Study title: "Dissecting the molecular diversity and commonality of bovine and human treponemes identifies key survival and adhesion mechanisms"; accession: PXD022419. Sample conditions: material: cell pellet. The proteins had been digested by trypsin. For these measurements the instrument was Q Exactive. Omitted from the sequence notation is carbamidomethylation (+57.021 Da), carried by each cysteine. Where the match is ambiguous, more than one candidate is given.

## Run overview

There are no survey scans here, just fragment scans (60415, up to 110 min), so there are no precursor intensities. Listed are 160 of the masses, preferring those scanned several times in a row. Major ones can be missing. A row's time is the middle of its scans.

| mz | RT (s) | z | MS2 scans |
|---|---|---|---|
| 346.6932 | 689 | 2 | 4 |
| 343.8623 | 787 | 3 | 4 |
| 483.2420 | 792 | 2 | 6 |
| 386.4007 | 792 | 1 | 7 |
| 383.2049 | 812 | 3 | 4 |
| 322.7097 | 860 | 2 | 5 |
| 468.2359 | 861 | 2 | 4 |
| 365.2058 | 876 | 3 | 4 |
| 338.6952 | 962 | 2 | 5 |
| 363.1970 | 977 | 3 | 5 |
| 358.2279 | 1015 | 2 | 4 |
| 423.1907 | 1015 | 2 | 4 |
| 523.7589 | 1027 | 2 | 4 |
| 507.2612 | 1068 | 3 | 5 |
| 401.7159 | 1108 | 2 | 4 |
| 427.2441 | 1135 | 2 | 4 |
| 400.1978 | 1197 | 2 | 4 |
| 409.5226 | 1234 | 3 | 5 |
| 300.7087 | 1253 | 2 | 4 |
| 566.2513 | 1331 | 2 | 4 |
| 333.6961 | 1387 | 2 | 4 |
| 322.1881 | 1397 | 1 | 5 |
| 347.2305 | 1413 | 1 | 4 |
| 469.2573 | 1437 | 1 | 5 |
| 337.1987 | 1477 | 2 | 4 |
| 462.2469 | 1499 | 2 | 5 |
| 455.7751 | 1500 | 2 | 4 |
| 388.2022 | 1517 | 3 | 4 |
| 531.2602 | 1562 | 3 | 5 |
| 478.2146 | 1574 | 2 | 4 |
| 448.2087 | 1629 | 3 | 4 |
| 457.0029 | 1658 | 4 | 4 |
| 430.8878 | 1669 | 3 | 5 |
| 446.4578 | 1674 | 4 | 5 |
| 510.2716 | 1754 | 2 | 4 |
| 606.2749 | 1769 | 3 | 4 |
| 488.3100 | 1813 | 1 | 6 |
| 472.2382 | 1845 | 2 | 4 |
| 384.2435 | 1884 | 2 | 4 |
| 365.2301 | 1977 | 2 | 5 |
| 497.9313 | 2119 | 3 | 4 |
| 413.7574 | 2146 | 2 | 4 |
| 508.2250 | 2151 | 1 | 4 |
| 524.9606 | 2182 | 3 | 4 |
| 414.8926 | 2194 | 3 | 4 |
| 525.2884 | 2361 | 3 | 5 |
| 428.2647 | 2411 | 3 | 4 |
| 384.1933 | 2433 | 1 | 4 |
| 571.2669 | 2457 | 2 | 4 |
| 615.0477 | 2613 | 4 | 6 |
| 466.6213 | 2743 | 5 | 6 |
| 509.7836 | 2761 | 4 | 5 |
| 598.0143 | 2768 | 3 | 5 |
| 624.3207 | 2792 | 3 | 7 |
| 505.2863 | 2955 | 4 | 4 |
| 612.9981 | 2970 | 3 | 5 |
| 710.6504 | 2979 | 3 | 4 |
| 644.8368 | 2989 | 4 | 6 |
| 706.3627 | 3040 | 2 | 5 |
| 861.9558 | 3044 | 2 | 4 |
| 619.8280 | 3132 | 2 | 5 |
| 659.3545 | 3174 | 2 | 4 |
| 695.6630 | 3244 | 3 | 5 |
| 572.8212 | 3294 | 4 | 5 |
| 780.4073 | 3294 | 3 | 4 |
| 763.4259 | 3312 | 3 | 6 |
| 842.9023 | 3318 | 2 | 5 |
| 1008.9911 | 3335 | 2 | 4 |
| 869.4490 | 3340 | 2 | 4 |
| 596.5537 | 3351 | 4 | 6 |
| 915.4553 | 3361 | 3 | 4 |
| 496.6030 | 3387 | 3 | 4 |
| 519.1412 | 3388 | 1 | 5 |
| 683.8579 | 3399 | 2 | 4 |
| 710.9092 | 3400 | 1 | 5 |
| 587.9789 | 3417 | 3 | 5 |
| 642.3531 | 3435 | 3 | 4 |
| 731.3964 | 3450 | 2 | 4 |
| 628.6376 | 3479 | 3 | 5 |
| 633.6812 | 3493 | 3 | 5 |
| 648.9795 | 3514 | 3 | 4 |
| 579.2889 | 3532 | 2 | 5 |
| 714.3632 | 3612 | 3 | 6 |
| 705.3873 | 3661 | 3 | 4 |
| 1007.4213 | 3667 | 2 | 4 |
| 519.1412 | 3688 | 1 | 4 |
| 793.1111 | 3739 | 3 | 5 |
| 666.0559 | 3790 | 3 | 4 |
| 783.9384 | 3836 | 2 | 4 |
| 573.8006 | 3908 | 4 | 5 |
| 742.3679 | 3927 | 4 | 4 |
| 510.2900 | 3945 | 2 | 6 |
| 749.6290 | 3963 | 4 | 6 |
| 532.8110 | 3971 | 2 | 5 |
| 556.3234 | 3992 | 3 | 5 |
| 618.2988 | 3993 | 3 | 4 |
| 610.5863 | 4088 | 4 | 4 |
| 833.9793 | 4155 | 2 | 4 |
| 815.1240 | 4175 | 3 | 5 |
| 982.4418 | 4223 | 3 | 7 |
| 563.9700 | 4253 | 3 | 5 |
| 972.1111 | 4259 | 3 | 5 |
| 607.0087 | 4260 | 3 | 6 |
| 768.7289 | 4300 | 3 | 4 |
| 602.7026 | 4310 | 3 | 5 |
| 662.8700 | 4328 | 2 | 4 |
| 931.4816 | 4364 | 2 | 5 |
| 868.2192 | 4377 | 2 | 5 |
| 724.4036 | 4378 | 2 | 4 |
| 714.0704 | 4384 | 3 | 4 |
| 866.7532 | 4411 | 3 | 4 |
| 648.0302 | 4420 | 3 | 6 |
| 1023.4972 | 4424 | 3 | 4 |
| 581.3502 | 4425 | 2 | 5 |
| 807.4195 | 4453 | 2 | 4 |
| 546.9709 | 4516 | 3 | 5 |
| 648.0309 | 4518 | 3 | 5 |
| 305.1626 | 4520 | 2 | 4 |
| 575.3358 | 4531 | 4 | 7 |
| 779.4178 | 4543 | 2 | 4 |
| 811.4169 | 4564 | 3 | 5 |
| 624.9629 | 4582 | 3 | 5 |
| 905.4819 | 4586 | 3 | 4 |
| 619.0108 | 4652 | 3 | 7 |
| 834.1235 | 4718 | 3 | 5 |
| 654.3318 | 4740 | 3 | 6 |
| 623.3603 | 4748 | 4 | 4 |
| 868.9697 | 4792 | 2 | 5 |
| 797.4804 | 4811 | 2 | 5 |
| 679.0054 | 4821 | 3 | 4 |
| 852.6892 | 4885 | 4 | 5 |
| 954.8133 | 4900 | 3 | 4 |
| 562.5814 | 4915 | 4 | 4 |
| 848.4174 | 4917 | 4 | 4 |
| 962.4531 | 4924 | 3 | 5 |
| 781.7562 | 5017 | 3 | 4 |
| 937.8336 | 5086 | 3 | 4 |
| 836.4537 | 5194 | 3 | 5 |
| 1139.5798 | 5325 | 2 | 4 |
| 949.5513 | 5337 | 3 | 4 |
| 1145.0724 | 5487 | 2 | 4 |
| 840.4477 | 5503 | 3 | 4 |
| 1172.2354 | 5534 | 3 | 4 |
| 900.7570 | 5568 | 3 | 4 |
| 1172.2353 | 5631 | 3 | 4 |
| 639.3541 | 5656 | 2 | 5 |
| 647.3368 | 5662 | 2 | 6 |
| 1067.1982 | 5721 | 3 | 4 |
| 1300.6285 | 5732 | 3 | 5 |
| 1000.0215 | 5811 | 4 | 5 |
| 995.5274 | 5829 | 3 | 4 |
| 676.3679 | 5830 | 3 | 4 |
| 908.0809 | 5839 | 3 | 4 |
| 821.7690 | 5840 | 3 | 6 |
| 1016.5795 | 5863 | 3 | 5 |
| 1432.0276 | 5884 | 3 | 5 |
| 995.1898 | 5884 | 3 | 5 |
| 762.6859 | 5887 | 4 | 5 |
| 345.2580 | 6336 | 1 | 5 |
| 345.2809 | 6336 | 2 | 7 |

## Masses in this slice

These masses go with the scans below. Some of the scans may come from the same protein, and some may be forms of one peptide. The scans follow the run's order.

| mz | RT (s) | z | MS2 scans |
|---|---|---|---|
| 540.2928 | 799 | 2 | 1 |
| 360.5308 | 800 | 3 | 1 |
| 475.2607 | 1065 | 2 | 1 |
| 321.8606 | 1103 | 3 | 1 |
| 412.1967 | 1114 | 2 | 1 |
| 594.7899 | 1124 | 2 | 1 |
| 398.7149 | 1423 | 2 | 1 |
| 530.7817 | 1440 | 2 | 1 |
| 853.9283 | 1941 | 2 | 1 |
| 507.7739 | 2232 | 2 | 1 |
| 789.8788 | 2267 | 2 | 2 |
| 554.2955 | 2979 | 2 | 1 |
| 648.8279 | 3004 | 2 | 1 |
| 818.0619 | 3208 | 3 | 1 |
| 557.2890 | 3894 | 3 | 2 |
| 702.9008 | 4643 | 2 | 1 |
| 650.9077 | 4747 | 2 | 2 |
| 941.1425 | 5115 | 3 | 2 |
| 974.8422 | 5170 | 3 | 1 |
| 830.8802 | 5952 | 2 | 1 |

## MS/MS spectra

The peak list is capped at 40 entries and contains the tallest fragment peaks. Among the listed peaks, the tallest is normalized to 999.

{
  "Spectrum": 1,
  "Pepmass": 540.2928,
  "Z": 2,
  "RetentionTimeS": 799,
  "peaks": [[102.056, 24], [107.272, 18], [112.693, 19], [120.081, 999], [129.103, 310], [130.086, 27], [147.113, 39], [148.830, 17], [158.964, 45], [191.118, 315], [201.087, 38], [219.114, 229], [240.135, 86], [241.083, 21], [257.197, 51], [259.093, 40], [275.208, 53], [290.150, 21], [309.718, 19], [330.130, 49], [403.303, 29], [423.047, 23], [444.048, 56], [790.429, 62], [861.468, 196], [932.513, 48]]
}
Ion assignments: 102.06 = E immonium | 120.08 = F immonium | 129.10 = y1-H2O | 130.09 = y1-NH3 | 147.11 = y1 | 191.12 = a2 | 201.09 = AE internal | 219.11 = b2 | 241.08 = EE-H2O internal | 257.20 = y2-H2O | 259.09 = EE internal | 275.21 = y2 | 290.15 = b3 | 330.13 = AEE internal | 403.30 = y3 | 790.43 = y6 | 861.47 = y7 | 932.51 = y8
Rank 1: FAAEEEKKK
How sure: near certain
Protein: ATPase (FUT82_06450, A0A0B7GTE2, Treponema phagedenis)

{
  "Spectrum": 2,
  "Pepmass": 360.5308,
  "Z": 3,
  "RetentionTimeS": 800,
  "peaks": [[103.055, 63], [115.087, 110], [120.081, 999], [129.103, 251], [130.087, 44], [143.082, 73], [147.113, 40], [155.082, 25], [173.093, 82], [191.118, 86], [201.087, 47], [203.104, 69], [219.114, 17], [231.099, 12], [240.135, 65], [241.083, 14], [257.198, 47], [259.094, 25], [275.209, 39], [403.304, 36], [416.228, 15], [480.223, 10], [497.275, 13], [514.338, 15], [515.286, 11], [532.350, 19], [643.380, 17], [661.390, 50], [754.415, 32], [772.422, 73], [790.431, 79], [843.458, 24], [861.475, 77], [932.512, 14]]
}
Same neutral mass as scan 1, at another charge and at about the same time. The peaks in common include that scan's b2, y1, y2, y3, y6, y7 and y8.
Ion assignments: 115.09 = AA-CO internal | 120.08 = F immonium | 129.10 = y1-H2O | 130.09 = y1-NH3 | 143.08 = AA internal | 147.11 = y1 | 173.09 = AE-CO internal | 191.12 = a2 | 201.09 = AE internal | 219.11 = b2 | 231.10 = EE-CO internal | 241.08 = EE-H2O internal | 257.20 = y2-H2O | 259.09 = EE internal | 275.21 = y2 | 403.30 = y3 | 514.34 = y4-H2O | 515.29 = EEKK internal | 532.35 = y4 | 643.38 = y5-H2O | 661.39 = y5 | 772.42 = y6-H2O | 790.43 = y6 | 843.46 = y7-H2O | 861.48 = y7 | 932.51 = y8
Rank 1: FAAEEEKKK
How sure: near certain
Protein: ATPase (FUT82_06450, A0A0B7GTE2, Treponema phagedenis)

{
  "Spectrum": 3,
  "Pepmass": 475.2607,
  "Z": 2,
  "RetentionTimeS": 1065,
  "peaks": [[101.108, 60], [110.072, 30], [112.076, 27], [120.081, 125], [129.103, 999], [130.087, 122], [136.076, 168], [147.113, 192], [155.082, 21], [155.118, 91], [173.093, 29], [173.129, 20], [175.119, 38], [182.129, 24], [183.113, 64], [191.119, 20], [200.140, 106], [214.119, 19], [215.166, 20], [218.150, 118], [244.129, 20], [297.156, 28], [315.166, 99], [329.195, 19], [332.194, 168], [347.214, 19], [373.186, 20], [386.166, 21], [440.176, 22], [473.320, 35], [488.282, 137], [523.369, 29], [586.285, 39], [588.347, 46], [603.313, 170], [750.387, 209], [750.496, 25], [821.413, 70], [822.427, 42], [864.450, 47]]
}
Ion assignments: 101.11 = a1 | 120.08 = F immonium | 129.10 = y1-H2O | 130.09 = y1-NH3 | 147.11 = y1 | 182.13 = b2-H2O | 183.11 = b2-NH3 | 200.14 = b2 | 244.13 = y2-NH3 | 329.20 = b3-H2O | 347.21 = b3 | 586.29 = y5-NH3 | 603.31 = y5 | 750.39 = y6 | 821.41 = y7
Rank 1: KAFNEVNK
How sure: near certain
Protein: ABC-type uncharacterized transport system involved in gliding motility auxiliary subunit (HNP76_001453, A0A7W8LM73, Treponema ruminis)

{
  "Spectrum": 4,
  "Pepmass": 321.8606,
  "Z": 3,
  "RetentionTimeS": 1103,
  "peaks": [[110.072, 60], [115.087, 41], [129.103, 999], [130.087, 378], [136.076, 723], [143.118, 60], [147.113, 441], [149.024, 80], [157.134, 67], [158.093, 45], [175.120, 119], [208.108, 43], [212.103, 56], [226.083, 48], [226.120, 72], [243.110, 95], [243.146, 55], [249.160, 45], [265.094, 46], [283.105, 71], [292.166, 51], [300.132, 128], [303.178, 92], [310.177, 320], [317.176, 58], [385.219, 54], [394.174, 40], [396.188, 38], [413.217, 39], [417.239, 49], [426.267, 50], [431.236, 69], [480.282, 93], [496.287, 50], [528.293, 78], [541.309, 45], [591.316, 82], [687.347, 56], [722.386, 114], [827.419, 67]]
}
Ion assignments: 129.10 = y1-H2O | 130.09 = y1-NH3 | 136.08 = Y immonium | 147.11 = y1 | 243.11 = NQ internal | 243.15 = KN internal | 292.17 = y2-H2O | 300.13 = NQG internal | 310.18 = y2 | 413.22 = NQGL internal | 480.28 = y4 | 541.31 = b5 | 591.32 = y5-NH3 | 722.39 = y6
Rank 1: IKNQGLYK
How sure: near certain
Protein: FMN-binding protein (FUT82_07585, A0A0B7GYC1, Treponema phagedenis)

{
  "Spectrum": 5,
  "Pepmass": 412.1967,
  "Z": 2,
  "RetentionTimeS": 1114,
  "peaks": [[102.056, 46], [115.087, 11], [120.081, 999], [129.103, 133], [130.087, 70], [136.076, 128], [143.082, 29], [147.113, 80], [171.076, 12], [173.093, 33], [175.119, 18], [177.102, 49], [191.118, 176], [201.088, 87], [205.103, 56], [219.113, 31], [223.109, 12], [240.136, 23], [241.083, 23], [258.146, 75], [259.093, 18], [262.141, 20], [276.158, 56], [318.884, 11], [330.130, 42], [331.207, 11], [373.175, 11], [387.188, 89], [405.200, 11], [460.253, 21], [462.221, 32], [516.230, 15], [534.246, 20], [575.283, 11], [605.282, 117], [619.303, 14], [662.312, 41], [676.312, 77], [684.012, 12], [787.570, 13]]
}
Relative to scan 2, this peptide measures about 256.19 Da lighter. Recurring here: scan 2's b2 and y1. Shifted by that mass: scan 2's y4 to 276.16 (y2 here), y5 to 405.20 (y3 here), y6 to 534.25 (y4 here), y7 to 605.28 (y5 here), y8 to 676.31 (y6 here).
Ion assignments: 102.06 = E immonium | 115.09 = AA-CO internal | 120.08 = F immonium | 129.10 = y1-H2O | 130.09 = y1-NH3 | 143.08 = AA internal | 147.11 = y1 | 173.09 = AE-CO internal | 191.12 = a2 | 201.09 = AE internal | 219.11 = b2 | 241.08 = EE-H2O internal | 258.15 = y2-H2O | 259.09 = EE internal | 276.16 = y2 | 330.13 = AEE internal | 387.19 = y3-H2O | 405.20 = y3 | 516.23 = y4-H2O | 534.25 = y4 | 605.28 = y5 | 676.31 = y6
Rank 1: FAAEEEK
How sure: near certain
Protein: ATPase (FUT82_06450, A0A0B7GTE2, Treponema phagedenis)

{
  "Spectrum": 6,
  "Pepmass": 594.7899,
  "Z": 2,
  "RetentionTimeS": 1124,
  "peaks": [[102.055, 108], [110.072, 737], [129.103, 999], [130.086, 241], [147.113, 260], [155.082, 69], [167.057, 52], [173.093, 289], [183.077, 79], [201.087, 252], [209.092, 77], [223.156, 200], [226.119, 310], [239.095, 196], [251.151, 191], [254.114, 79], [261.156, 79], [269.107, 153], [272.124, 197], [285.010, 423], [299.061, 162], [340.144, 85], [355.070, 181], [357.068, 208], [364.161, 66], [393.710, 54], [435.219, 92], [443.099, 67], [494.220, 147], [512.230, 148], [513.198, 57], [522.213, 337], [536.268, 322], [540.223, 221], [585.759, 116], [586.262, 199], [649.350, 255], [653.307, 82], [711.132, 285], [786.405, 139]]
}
Ion assignments: 102.06 = a1 | 110.07 = H immonium | 129.10 = y1-H2O | 130.09 = y1-NH3 | 147.11 = y1 | 173.09 = a2 | 183.08 = b2-H2O | 201.09 = b2 | 223.16 = HI-CO internal | 251.15 = HI internal | 254.11 = b3-H2O | 261.16 = y2 | 269.11 = MH internal | 272.12 = b3 | 340.14 = AMH internal | 393.71 = y7²⁺ | 435.22 = y4 | 512.23 = a5 | 522.21 = b5-H2O | 536.27 = y5 | 540.22 = b5 | 649.35 = y6 | 653.31 = b6 | 786.41 = y7
Rank 1: EAAMHITSSNK
How sure: near certain
Protein: Cof-like hydrolase (FUT82_11570, A0A0B7GVP6, Treponema phagedenis)

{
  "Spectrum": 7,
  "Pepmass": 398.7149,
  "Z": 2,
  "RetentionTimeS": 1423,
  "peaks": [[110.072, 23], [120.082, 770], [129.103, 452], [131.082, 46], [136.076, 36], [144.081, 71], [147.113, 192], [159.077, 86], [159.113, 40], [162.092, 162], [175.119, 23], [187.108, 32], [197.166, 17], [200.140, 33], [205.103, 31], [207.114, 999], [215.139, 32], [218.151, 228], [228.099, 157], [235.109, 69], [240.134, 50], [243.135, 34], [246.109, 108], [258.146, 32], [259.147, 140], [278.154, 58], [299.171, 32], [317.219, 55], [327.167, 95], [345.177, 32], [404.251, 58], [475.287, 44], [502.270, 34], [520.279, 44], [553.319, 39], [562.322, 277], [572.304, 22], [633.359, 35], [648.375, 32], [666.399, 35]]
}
Ion assignments: 120.08 = F immonium | 129.10 = y1-H2O | 131.08 = SA-CO internal | 147.11 = y1 | 159.08 = SA internal | 159.11 = SV-CO internal | 187.11 = SV internal | 200.14 = y2-H2O | 207.11 = a2 | 218.15 = y2 | 228.10 = SAS-H2O internal | 235.11 = b2 | 240.13 = ASV-H2O internal | 246.11 = SAS internal | 258.15 = ASV internal | 317.22 = y3 | 345.18 = SASV internal | 404.25 = y4 | 475.29 = y5 | 562.32 = y6
Rank 1: SFSASVAK
How sure: near certain
Protein: Cof-like hydrolase (FUT82_11570, A0A0B7GVP6, Treponema phagedenis)

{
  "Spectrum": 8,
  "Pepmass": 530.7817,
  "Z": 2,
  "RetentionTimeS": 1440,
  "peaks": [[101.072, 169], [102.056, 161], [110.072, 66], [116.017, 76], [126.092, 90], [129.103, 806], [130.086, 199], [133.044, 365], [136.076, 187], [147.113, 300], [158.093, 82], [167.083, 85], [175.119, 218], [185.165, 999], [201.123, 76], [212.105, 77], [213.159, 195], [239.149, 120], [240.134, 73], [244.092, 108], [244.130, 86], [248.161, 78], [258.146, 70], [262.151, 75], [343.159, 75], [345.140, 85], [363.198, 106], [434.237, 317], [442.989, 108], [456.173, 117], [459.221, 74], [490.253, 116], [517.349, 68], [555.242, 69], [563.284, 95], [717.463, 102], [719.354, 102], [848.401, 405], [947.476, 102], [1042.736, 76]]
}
Ion assignments: 101.07 = Q immonium | 102.06 = E immonium | 129.10 = y1-H2O | 130.09 = y1-NH3 | 147.11 = y1 | 185.17 = a2 | 213.16 = b2 | 258.15 = y2-H2O | 343.16 = QDV internal | 345.14 = TQD internal | 490.25 = y4 | 719.35 = y6 | 848.40 = y7 | 947.48 = y8
Rank 1: LVETQDVEK
How sure: near certain
Protein: FMN-binding protein (FUT82_07585, A0A0B7GYC1, Treponema phagedenis)

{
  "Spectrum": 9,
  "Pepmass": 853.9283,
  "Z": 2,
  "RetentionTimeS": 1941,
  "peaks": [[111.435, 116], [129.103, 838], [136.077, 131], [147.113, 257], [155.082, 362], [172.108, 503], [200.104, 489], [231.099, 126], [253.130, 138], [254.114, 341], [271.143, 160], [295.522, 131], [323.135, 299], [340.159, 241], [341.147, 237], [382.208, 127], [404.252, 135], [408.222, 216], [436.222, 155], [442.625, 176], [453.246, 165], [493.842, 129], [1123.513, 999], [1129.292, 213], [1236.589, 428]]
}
Ion assignments: 129.10 = y1-H2O | 147.11 = y1 | 172.11 = a2 | 200.10 = b2 | 231.10 = ET internal | 253.13 = b3-H2O | 254.11 = b3-NH3 | 271.14 = b3 | 340.16 = b4-H2O | 341.15 = b4-NH3 | 404.25 = y3 | 453.25 = b5-H2O | 1123.51 = y10 | 1236.59 = y11
Rank 1: QAASLLSDSETEAEKK
How sure: very likely
Protein: ATPase (FUT82_06450, A0A0B7GTE2, Treponema phagedenis)

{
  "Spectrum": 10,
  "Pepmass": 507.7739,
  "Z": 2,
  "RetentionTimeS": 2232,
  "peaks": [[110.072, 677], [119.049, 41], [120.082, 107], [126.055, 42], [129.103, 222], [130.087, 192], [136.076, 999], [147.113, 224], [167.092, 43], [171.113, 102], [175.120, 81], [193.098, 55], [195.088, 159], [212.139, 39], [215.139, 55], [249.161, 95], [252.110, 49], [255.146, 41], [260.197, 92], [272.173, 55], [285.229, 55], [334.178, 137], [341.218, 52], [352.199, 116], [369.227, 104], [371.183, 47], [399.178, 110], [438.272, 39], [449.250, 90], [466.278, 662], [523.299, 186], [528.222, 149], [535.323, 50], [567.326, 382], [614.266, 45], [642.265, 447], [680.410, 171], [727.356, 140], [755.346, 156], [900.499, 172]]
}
Ion assignments: 110.07 = H immonium | 120.08 = F immonium | 129.10 = y1-H2O | 130.09 = y1-NH3 | 147.11 = y1 | 167.09 = a2 | 195.09 = b2 | 252.11 = b3 | 260.20 = y2 | 341.22 = NIL internal | 371.18 = a4 | 399.18 = b4 | 528.22 = b5 | 614.27 = a6 | 642.27 = b6 | 727.36 = a7 | 755.35 = b7
Rank 1: HGGFENILK
How sure: near certain
Protein: Cof-like hydrolase (FUT82_11570, A0A0B7GVP6, Treponema phagedenis)
Probable second peptide in the scan: IGYITPPPR (2+, m/z 507.29): 171.11 = b2 | 175.12 = y1 | 272.17 = y2 | 334.18 = b3 | 369.23 = y3 | 466.28 = y4 | 567.33 = y5 | 680.41 = y6 | 900.50 = y8

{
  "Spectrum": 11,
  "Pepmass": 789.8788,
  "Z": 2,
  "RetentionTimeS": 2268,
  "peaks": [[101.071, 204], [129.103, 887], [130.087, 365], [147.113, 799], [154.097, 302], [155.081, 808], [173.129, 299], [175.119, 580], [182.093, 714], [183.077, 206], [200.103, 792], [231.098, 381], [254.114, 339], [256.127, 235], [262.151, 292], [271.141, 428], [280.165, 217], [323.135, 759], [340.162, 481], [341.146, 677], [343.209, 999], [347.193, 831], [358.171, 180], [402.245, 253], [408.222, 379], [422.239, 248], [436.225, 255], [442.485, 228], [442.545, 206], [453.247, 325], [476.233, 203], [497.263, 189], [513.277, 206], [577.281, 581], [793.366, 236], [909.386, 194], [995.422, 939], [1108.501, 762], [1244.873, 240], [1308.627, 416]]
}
Relative to scan 9, this peptide measures about 128.10 Da lighter. The peaks in common include that scan's b2, b3 and y1. Moved by the same mass: that scan's y10 to 995.42 (y9 here), y11 to 1108.50 (y10 here).
Ion assignments: 101.07 = a1 | 129.10 = y1-H2O | 130.09 = y1-NH3 | 147.11 = y1 | 182.09 = b2-H2O | 183.08 = b2-NH3 | 200.10 = b2 | 231.10 = ET internal | 254.11 = b3-NH3 | 271.14 = b3 | 340.16 = b4-H2O | 341.15 = b4-NH3 | 347.19 = y3 | 358.17 = b4 | 453.25 = b5-H2O | 476.23 = y4 | 577.28 = y5 | 793.37 = y7 | 995.42 = y9 | 1108.50 = y10 | 1308.63 = y12
Rank 1: QAASLLSDSETEAEK
How sure: near certain
Protein: ATPase (FUT82_06450, A0A0B7GTE2, Treponema phagedenis)

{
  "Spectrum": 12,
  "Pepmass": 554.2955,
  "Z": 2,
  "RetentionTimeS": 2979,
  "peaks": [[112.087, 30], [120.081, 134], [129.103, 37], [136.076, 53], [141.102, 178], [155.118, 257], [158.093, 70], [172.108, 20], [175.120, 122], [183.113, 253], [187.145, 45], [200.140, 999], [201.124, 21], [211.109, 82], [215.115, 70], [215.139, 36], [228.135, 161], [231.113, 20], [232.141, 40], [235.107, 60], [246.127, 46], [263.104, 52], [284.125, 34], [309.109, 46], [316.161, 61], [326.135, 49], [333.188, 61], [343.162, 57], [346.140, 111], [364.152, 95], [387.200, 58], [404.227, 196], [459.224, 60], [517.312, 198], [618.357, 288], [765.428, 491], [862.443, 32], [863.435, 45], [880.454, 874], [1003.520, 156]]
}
Ion assignments: 112.09 = R-NH3 immonium | 120.08 = F immonium | 158.09 = y1-NH3 | 175.12 = y1 | 187.15 = TI-CO internal | 200.14 = a2 | 211.11 = b2-NH3 | 215.12 = y2-NH3 | 215.14 = TI internal | 228.14 = b2 | 232.14 = y2 | 235.11 = DF-CO internal | 263.10 = DF internal | 316.16 = y3-NH3 | 326.14 = b3-NH3 | 333.19 = y3 | 343.16 = b3 | 346.14 = DFT-H2O internal | 364.15 = DFT internal | 387.20 = y4-NH3 | 404.23 = y4 | 517.31 = y5 | 618.36 = y6 | 765.43 = y7 | 862.44 = y8-H2O | 863.44 = y8-NH3 | 880.45 = y8
Rank 1: NIDFTIATGR
How sure: near certain
Protein: Cof-like hydrolase (FUT82_11570, A0A0B7GVP6, Treponema phagedenis)

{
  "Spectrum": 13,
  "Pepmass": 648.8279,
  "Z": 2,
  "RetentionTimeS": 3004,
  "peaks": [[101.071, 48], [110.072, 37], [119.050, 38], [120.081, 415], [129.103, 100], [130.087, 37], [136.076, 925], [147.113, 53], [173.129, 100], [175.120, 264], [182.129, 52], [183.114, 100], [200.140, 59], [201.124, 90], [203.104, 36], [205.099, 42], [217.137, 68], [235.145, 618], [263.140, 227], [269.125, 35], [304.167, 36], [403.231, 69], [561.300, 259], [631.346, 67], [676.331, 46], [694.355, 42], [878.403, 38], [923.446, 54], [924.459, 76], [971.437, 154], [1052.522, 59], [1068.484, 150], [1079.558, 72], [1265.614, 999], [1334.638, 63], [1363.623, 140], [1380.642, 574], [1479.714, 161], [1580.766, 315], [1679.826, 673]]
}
Ion assignments: 101.07 = Q immonium | 136.08 = Y immonium | 175.12 = y1 | 217.14 = a2 | 676.33 = y5-H2O | 694.36 = y5 | 924.46 = y7 | 1052.52 = y8
Rank 1: MIQMVQEYVR
How sure: very likely
Protein: Cof-like hydrolase (FUT82_11570, A0A0B7GVP6, Treponema phagedenis)

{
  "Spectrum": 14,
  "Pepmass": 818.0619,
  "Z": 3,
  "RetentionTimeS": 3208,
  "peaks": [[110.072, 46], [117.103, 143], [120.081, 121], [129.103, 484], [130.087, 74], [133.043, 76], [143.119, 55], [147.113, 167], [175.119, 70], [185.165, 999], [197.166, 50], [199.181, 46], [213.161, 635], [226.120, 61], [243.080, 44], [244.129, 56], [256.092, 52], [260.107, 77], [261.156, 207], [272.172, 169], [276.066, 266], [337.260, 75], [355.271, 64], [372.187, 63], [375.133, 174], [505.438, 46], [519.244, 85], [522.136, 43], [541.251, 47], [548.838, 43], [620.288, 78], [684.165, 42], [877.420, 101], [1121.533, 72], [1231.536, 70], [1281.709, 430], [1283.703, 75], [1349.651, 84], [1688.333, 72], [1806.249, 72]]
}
Ion assignments: 129.10 = y1-H2O | 130.09 = y1-NH3 | 133.04 = C(cam) immonium | 147.11 = y1 | 185.17 = a2 | 213.16 = b2 | 244.13 = y2-NH3 | 260.11 = VC internal | 261.16 = y2 | 276.07 = CD internal | 372.19 = y3-H2O | 375.13 = VCD internal | 519.24 = y4 | 522.14 = CDMD internal | 620.29 = y5 | 877.42 = y8
Rank 1: LVVCDMDGTLLDDKGSITEENK
How sure: very likely
Protein: Cof-like hydrolase (FUT82_11570, A0A0B7GVP6, Treponema phagedenis)

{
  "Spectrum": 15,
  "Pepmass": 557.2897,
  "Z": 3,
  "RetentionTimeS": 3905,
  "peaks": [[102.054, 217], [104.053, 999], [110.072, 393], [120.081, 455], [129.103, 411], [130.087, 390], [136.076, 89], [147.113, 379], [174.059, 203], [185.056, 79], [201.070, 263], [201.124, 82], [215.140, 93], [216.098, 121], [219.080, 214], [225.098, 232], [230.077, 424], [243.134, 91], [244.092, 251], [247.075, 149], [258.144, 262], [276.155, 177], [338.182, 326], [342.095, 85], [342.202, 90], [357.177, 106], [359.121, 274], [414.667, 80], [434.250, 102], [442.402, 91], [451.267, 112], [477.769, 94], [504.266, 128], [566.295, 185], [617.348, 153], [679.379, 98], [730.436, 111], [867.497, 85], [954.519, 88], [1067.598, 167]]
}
Ion assignments: 102.05 = E immonium | 104.05 = M immonium | 110.07 = H immonium | 129.10 = y1-H2O | 130.09 = y1-NH3 | 147.11 = y1 | 201.12 = LS internal | 215.14 = EI-CO internal | 216.10 = NE-CO internal | 219.08 = a2 | 225.10 = SH internal | 230.08 = DN internal | 243.13 = EI internal | 244.09 = NE internal | 247.08 = b2 | 258.14 = y2-H2O | 276.16 = y2 | 338.18 = LSH internal | 342.20 = LID internal | 357.18 = NEI internal | 359.12 = DNE internal | 434.25 = y7²⁺ | 451.27 = ILSH internal | 477.77 = y8²⁺ | 504.27 = y4 | 617.35 = y5 | 730.44 = y6 | 867.50 = y7 | 954.52 = y8 | 1067.60 = y9
Rank 1: MDNEILSHLIDIEK
How sure: near certain
Protein: ATPase (FUT82_06450, A0A0B7GTE2, Treponema phagedenis)

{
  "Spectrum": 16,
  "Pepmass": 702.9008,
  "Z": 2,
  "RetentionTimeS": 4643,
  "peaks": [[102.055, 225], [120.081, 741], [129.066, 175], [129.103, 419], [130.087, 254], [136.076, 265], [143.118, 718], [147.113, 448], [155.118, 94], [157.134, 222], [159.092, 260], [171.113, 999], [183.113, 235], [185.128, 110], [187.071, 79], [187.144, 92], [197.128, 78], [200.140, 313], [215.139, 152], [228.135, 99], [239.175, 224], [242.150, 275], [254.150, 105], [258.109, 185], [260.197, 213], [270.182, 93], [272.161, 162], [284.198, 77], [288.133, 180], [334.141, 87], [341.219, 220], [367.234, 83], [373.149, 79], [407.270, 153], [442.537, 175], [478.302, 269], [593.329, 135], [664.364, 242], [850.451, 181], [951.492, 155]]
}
Ion assignments: 120.08 = F immonium | 129.10 = y1-H2O | 130.09 = y1-NH3 | 143.12 = a2 | 147.11 = y1 | 157.13 = AL-CO internal | 159.09 = W immonium | 171.11 = b2 | 185.13 = AL internal | 187.07 = AD internal | 187.14 = LT-CO internal | 197.13 = LT-H2O internal | 215.14 = LT internal | 242.15 = ALG internal | 254.15 = GLT-H2O internal | 258.11 = ADA internal | 260.20 = y2 | 272.16 = GLT internal | 284.20 = b3 | 288.13 = TW internal | 334.14 = DAF internal | 341.22 = b4 | 373.15 = WAD internal | 407.27 = y3 | 478.30 = y4 | 593.33 = y5 | 664.36 = y6 | 850.45 = y7 | 951.49 = y8
Rank 1: VALGLTWADAFLK
How sure: near certain
Protein: Biotin transporter (FUT82_14150, A0A7H8VS49, Treponema phagedenis)

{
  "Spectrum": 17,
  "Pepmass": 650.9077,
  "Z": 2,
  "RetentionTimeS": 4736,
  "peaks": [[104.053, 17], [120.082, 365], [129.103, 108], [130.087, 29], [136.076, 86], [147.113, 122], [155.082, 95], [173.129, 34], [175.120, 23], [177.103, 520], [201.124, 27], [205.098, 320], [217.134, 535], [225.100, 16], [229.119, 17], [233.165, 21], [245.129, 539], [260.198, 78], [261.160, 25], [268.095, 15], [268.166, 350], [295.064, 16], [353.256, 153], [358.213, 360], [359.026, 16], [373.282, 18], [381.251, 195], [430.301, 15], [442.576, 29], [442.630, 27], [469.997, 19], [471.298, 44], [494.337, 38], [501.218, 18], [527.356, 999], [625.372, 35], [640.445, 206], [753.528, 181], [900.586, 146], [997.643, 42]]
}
Ion assignments: 120.08 = F immonium | 129.10 = y1-H2O | 130.09 = y1-NH3 | 147.11 = y1 | 155.08 = PG internal | 177.10 = a2 | 205.10 = b2 | 217.13 = PF-CO internal | 233.17 = FI-CO internal | 245.13 = PF internal | 260.20 = y2 | 261.16 = FI internal | 268.17 = IPG internal | 358.21 = PFI internal | 373.28 = y3 | 381.25 = IIPG internal | 430.30 = y4 | 471.30 = PFII internal | 527.36 = y5 | 625.37 = PFIIPG internal | 640.45 = y6 | 753.53 = y7 | 900.59 = y8 | 997.64 = y9
Rank 1: GFVPFIIPGLIK
How sure: near certain
Protein: Biotin transporter (FUT82_14150, A0A7H8VS49, Treponema phagedenis)

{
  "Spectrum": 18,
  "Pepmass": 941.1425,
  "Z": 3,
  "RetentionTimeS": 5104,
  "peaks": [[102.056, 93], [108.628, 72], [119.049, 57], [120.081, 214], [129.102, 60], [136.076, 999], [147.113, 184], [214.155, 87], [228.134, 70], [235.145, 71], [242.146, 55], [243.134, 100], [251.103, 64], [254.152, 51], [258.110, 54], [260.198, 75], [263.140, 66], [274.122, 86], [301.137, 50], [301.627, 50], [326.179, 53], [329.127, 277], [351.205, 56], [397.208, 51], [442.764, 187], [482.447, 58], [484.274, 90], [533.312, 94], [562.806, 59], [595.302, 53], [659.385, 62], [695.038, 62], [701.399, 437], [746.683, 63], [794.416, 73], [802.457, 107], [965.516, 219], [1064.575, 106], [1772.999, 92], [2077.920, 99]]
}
Ion assignments: 102.06 = E immonium | 120.08 = F immonium | 129.10 = y1-H2O | 136.08 = Y immonium | 147.11 = y1 | 214.16 = a2 | 228.13 = NL internal | 235.15 = YV-CO internal | 242.15 = b2 | 243.13 = LE internal | 260.20 = y2 | 263.14 = YV internal | 274.12 = CL internal | 329.13 = PAC internal | 351.21 = y6²⁺ | 484.27 = b4 | 533.31 = y4 | 701.40 = y6 | 794.42 = b6 | 802.46 = y7 | 965.52 = y8 | 1064.58 = y9
Rank 1: QLLEYFTEENLDYVVYTPACLLK
How sure: very likely
Protein: Cof-like hydrolase (FUT82_11570, A0A0B7GVP6, Treponema phagedenis)

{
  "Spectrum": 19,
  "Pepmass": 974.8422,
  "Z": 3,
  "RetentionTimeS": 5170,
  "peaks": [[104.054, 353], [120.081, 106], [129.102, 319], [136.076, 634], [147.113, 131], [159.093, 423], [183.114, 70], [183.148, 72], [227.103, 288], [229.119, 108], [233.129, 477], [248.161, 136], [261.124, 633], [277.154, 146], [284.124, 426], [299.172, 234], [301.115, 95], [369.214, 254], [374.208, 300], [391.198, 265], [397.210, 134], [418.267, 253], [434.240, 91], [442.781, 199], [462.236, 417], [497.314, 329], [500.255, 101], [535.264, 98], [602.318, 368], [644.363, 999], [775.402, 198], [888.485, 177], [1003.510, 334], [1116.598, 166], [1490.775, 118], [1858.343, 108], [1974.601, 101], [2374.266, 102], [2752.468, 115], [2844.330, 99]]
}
Ion assignments: 104.05 = M immonium | 129.10 = y1-H2O | 136.08 = Y immonium | 147.11 = y1 | 227.10 = PE internal | 229.12 = LD internal | 233.13 = PY-CO internal | 248.16 = y2 | 261.12 = PY internal | 277.15 = b2 | 284.12 = PEG internal | 299.17 = INA internal | 301.12 = NGE internal | 374.21 = PYL internal | 391.20 = b3 | 397.21 = PEGI internal | 418.27 = y4 | 434.24 = a4 | 462.24 = b4 | 602.32 = PYLLD internal | 644.36 = y6 | 775.40 = y7 | 888.49 = y8 | 1003.51 = y9 | 1116.60 = y10
Rank 1: YINAIAGVNGELSMPYLLDIMPEGITK
How sure: very likely
Protein: Cof-like hydrolase (FUT82_11570, A0A0B7GVP6, Treponema phagedenis)

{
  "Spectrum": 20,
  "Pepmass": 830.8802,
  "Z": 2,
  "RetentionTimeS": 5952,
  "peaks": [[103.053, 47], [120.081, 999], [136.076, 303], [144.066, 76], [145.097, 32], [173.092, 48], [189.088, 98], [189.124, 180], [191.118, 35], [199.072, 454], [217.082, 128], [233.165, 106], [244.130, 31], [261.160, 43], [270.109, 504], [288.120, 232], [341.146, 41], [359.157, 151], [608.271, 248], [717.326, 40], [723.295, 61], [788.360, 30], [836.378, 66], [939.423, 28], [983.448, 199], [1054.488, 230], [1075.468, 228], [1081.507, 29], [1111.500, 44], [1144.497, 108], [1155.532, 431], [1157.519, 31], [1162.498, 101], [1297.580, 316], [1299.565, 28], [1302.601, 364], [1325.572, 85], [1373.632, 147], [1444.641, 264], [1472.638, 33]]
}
Ion assignments: 120.08 = F immonium | 136.08 = Y immonium | 145.10 = TA-CO internal | 173.09 = TA internal | 189.09 = a2 | 189.12 = y2 | 199.07 = b2-H2O | 217.08 = b2 | 233.17 = FL-CO internal | 244.13 = TAA internal | 261.16 = FL internal | 270.11 = b3-H2O | 288.12 = b3 | 341.15 = b4-H2O | 359.16 = b4 | 723.30 = y6 | 836.38 = y7 | 983.45 = y8 | 1054.49 = y9 | 1075.47 = b10 | 1144.50 = b11-H2O | 1155.53 = y10 | 1162.50 = b11 | 1297.58 = a12 | 1302.60 = y11 | 1325.57 = b12 | 1373.63 = y12 | 1444.64 = a13 | 1472.64 = b13
Rank 1: DTAAFTAFLDSYFLG plus a sodium ion in place of a proton (+21.982 Da), site not determined
How sure: very likely
Protein: ATPase (FUT82_06450, A0A0B7GTE2, Treponema phagedenis)

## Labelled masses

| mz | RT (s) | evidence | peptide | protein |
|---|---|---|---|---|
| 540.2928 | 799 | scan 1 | FAAEEEKKK | ATPase (A0A0B7GTE2) |
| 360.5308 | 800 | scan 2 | FAAEEEKKK | ATPase (A0A0B7GTE2) |
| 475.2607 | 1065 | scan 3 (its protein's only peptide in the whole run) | KAFNEVNK | ABC-type uncharacterized transport system involved in gliding motility auxiliary subunit (A0A7W8LM73) (rests on one peptide) |
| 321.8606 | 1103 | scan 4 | IKNQGLYK | FMN-binding protein (A0A0B7GYC1) |
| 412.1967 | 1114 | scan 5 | FAAEEEK | ATPase (A0A0B7GTE2) |
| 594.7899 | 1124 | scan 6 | EAAMHITSSNK | Cof-like hydrolase (A0A0B7GVP6) |
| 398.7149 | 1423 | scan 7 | SFSASVAK | Cof-like hydrolase (A0A0B7GVP6) |
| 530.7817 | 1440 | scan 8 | LVETQDVEK | FMN-binding protein (A0A0B7GYC1) |
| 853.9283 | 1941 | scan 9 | QAASLLSDSETEAEKK | ATPase (A0A0B7GTE2) |
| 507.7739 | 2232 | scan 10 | HGGFENILK | Cof-like hydrolase (A0A0B7GVP6) |
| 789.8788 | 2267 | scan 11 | QAASLLSDSETEAEK | ATPase (A0A0B7GTE2) |
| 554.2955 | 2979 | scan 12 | NIDFTIATGR | Cof-like hydrolase (A0A0B7GVP6) |
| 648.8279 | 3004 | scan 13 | MIQMVQEYVR | Cof-like hydrolase (A0A0B7GVP6) |
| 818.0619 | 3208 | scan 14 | LVVCDMDGTLLDDKGSITEENK | Cof-like hydrolase (A0A0B7GVP6) |
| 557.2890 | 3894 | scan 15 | MDNEILSHLIDIEK | ATPase (A0A0B7GTE2) |
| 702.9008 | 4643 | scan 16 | VALGLTWADAFLK | Biotin transporter (A0A7H8VS49) |
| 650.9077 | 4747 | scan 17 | GFVPFIIPGLIK | Biotin transporter (A0A7H8VS49) |
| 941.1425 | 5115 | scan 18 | QLLEYFTEENLDYVVYTPACLLK | Cof-like hydrolase (A0A0B7GVP6) |
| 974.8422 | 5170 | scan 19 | YINAIAGVNGELSMPYLLDIMPEGITK | Cof-like hydrolase (A0A0B7GVP6) |
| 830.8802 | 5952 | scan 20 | DTAAFTAFLDSYFLG and a sodium ion in place of a proton (+21.982 Da), position not fixed by the fragments | ATPase (A0A0B7GTE2) |

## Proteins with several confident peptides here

- Scans 1, 2, 5, 9, 11, 15 and 20: 6 peptides of ATPase (FUT82_06450, A0A0B7GTE2, Treponema phagedenis). These scans cover residues 1-30, 36-44 and 85-99 of its 99 residues.
- Scans 4 and 8: 2 peptides of FMN-binding protein (FUT82_07585, A0A0B7GYC1, Treponema phagedenis). These scans cover residues 92-99 and 115-123 of its 153 residues.
- Scans 6, 7, 10, 12, 13, 14, 18 and 19: 8 peptides of Cof-like hydrolase (FUT82_11570, A0A0B7GVP6, Treponema phagedenis). These scans cover residues 8-29, 39-58, 85-115, 151-159, 176-202 and 251-261 of its 274 residues.
- Scans 16 and 17: 2 peptides of Biotin transporter (FUT82_14150, A0A7H8VS49, Treponema phagedenis). These scans cover residues 139-163 of its 183 residues.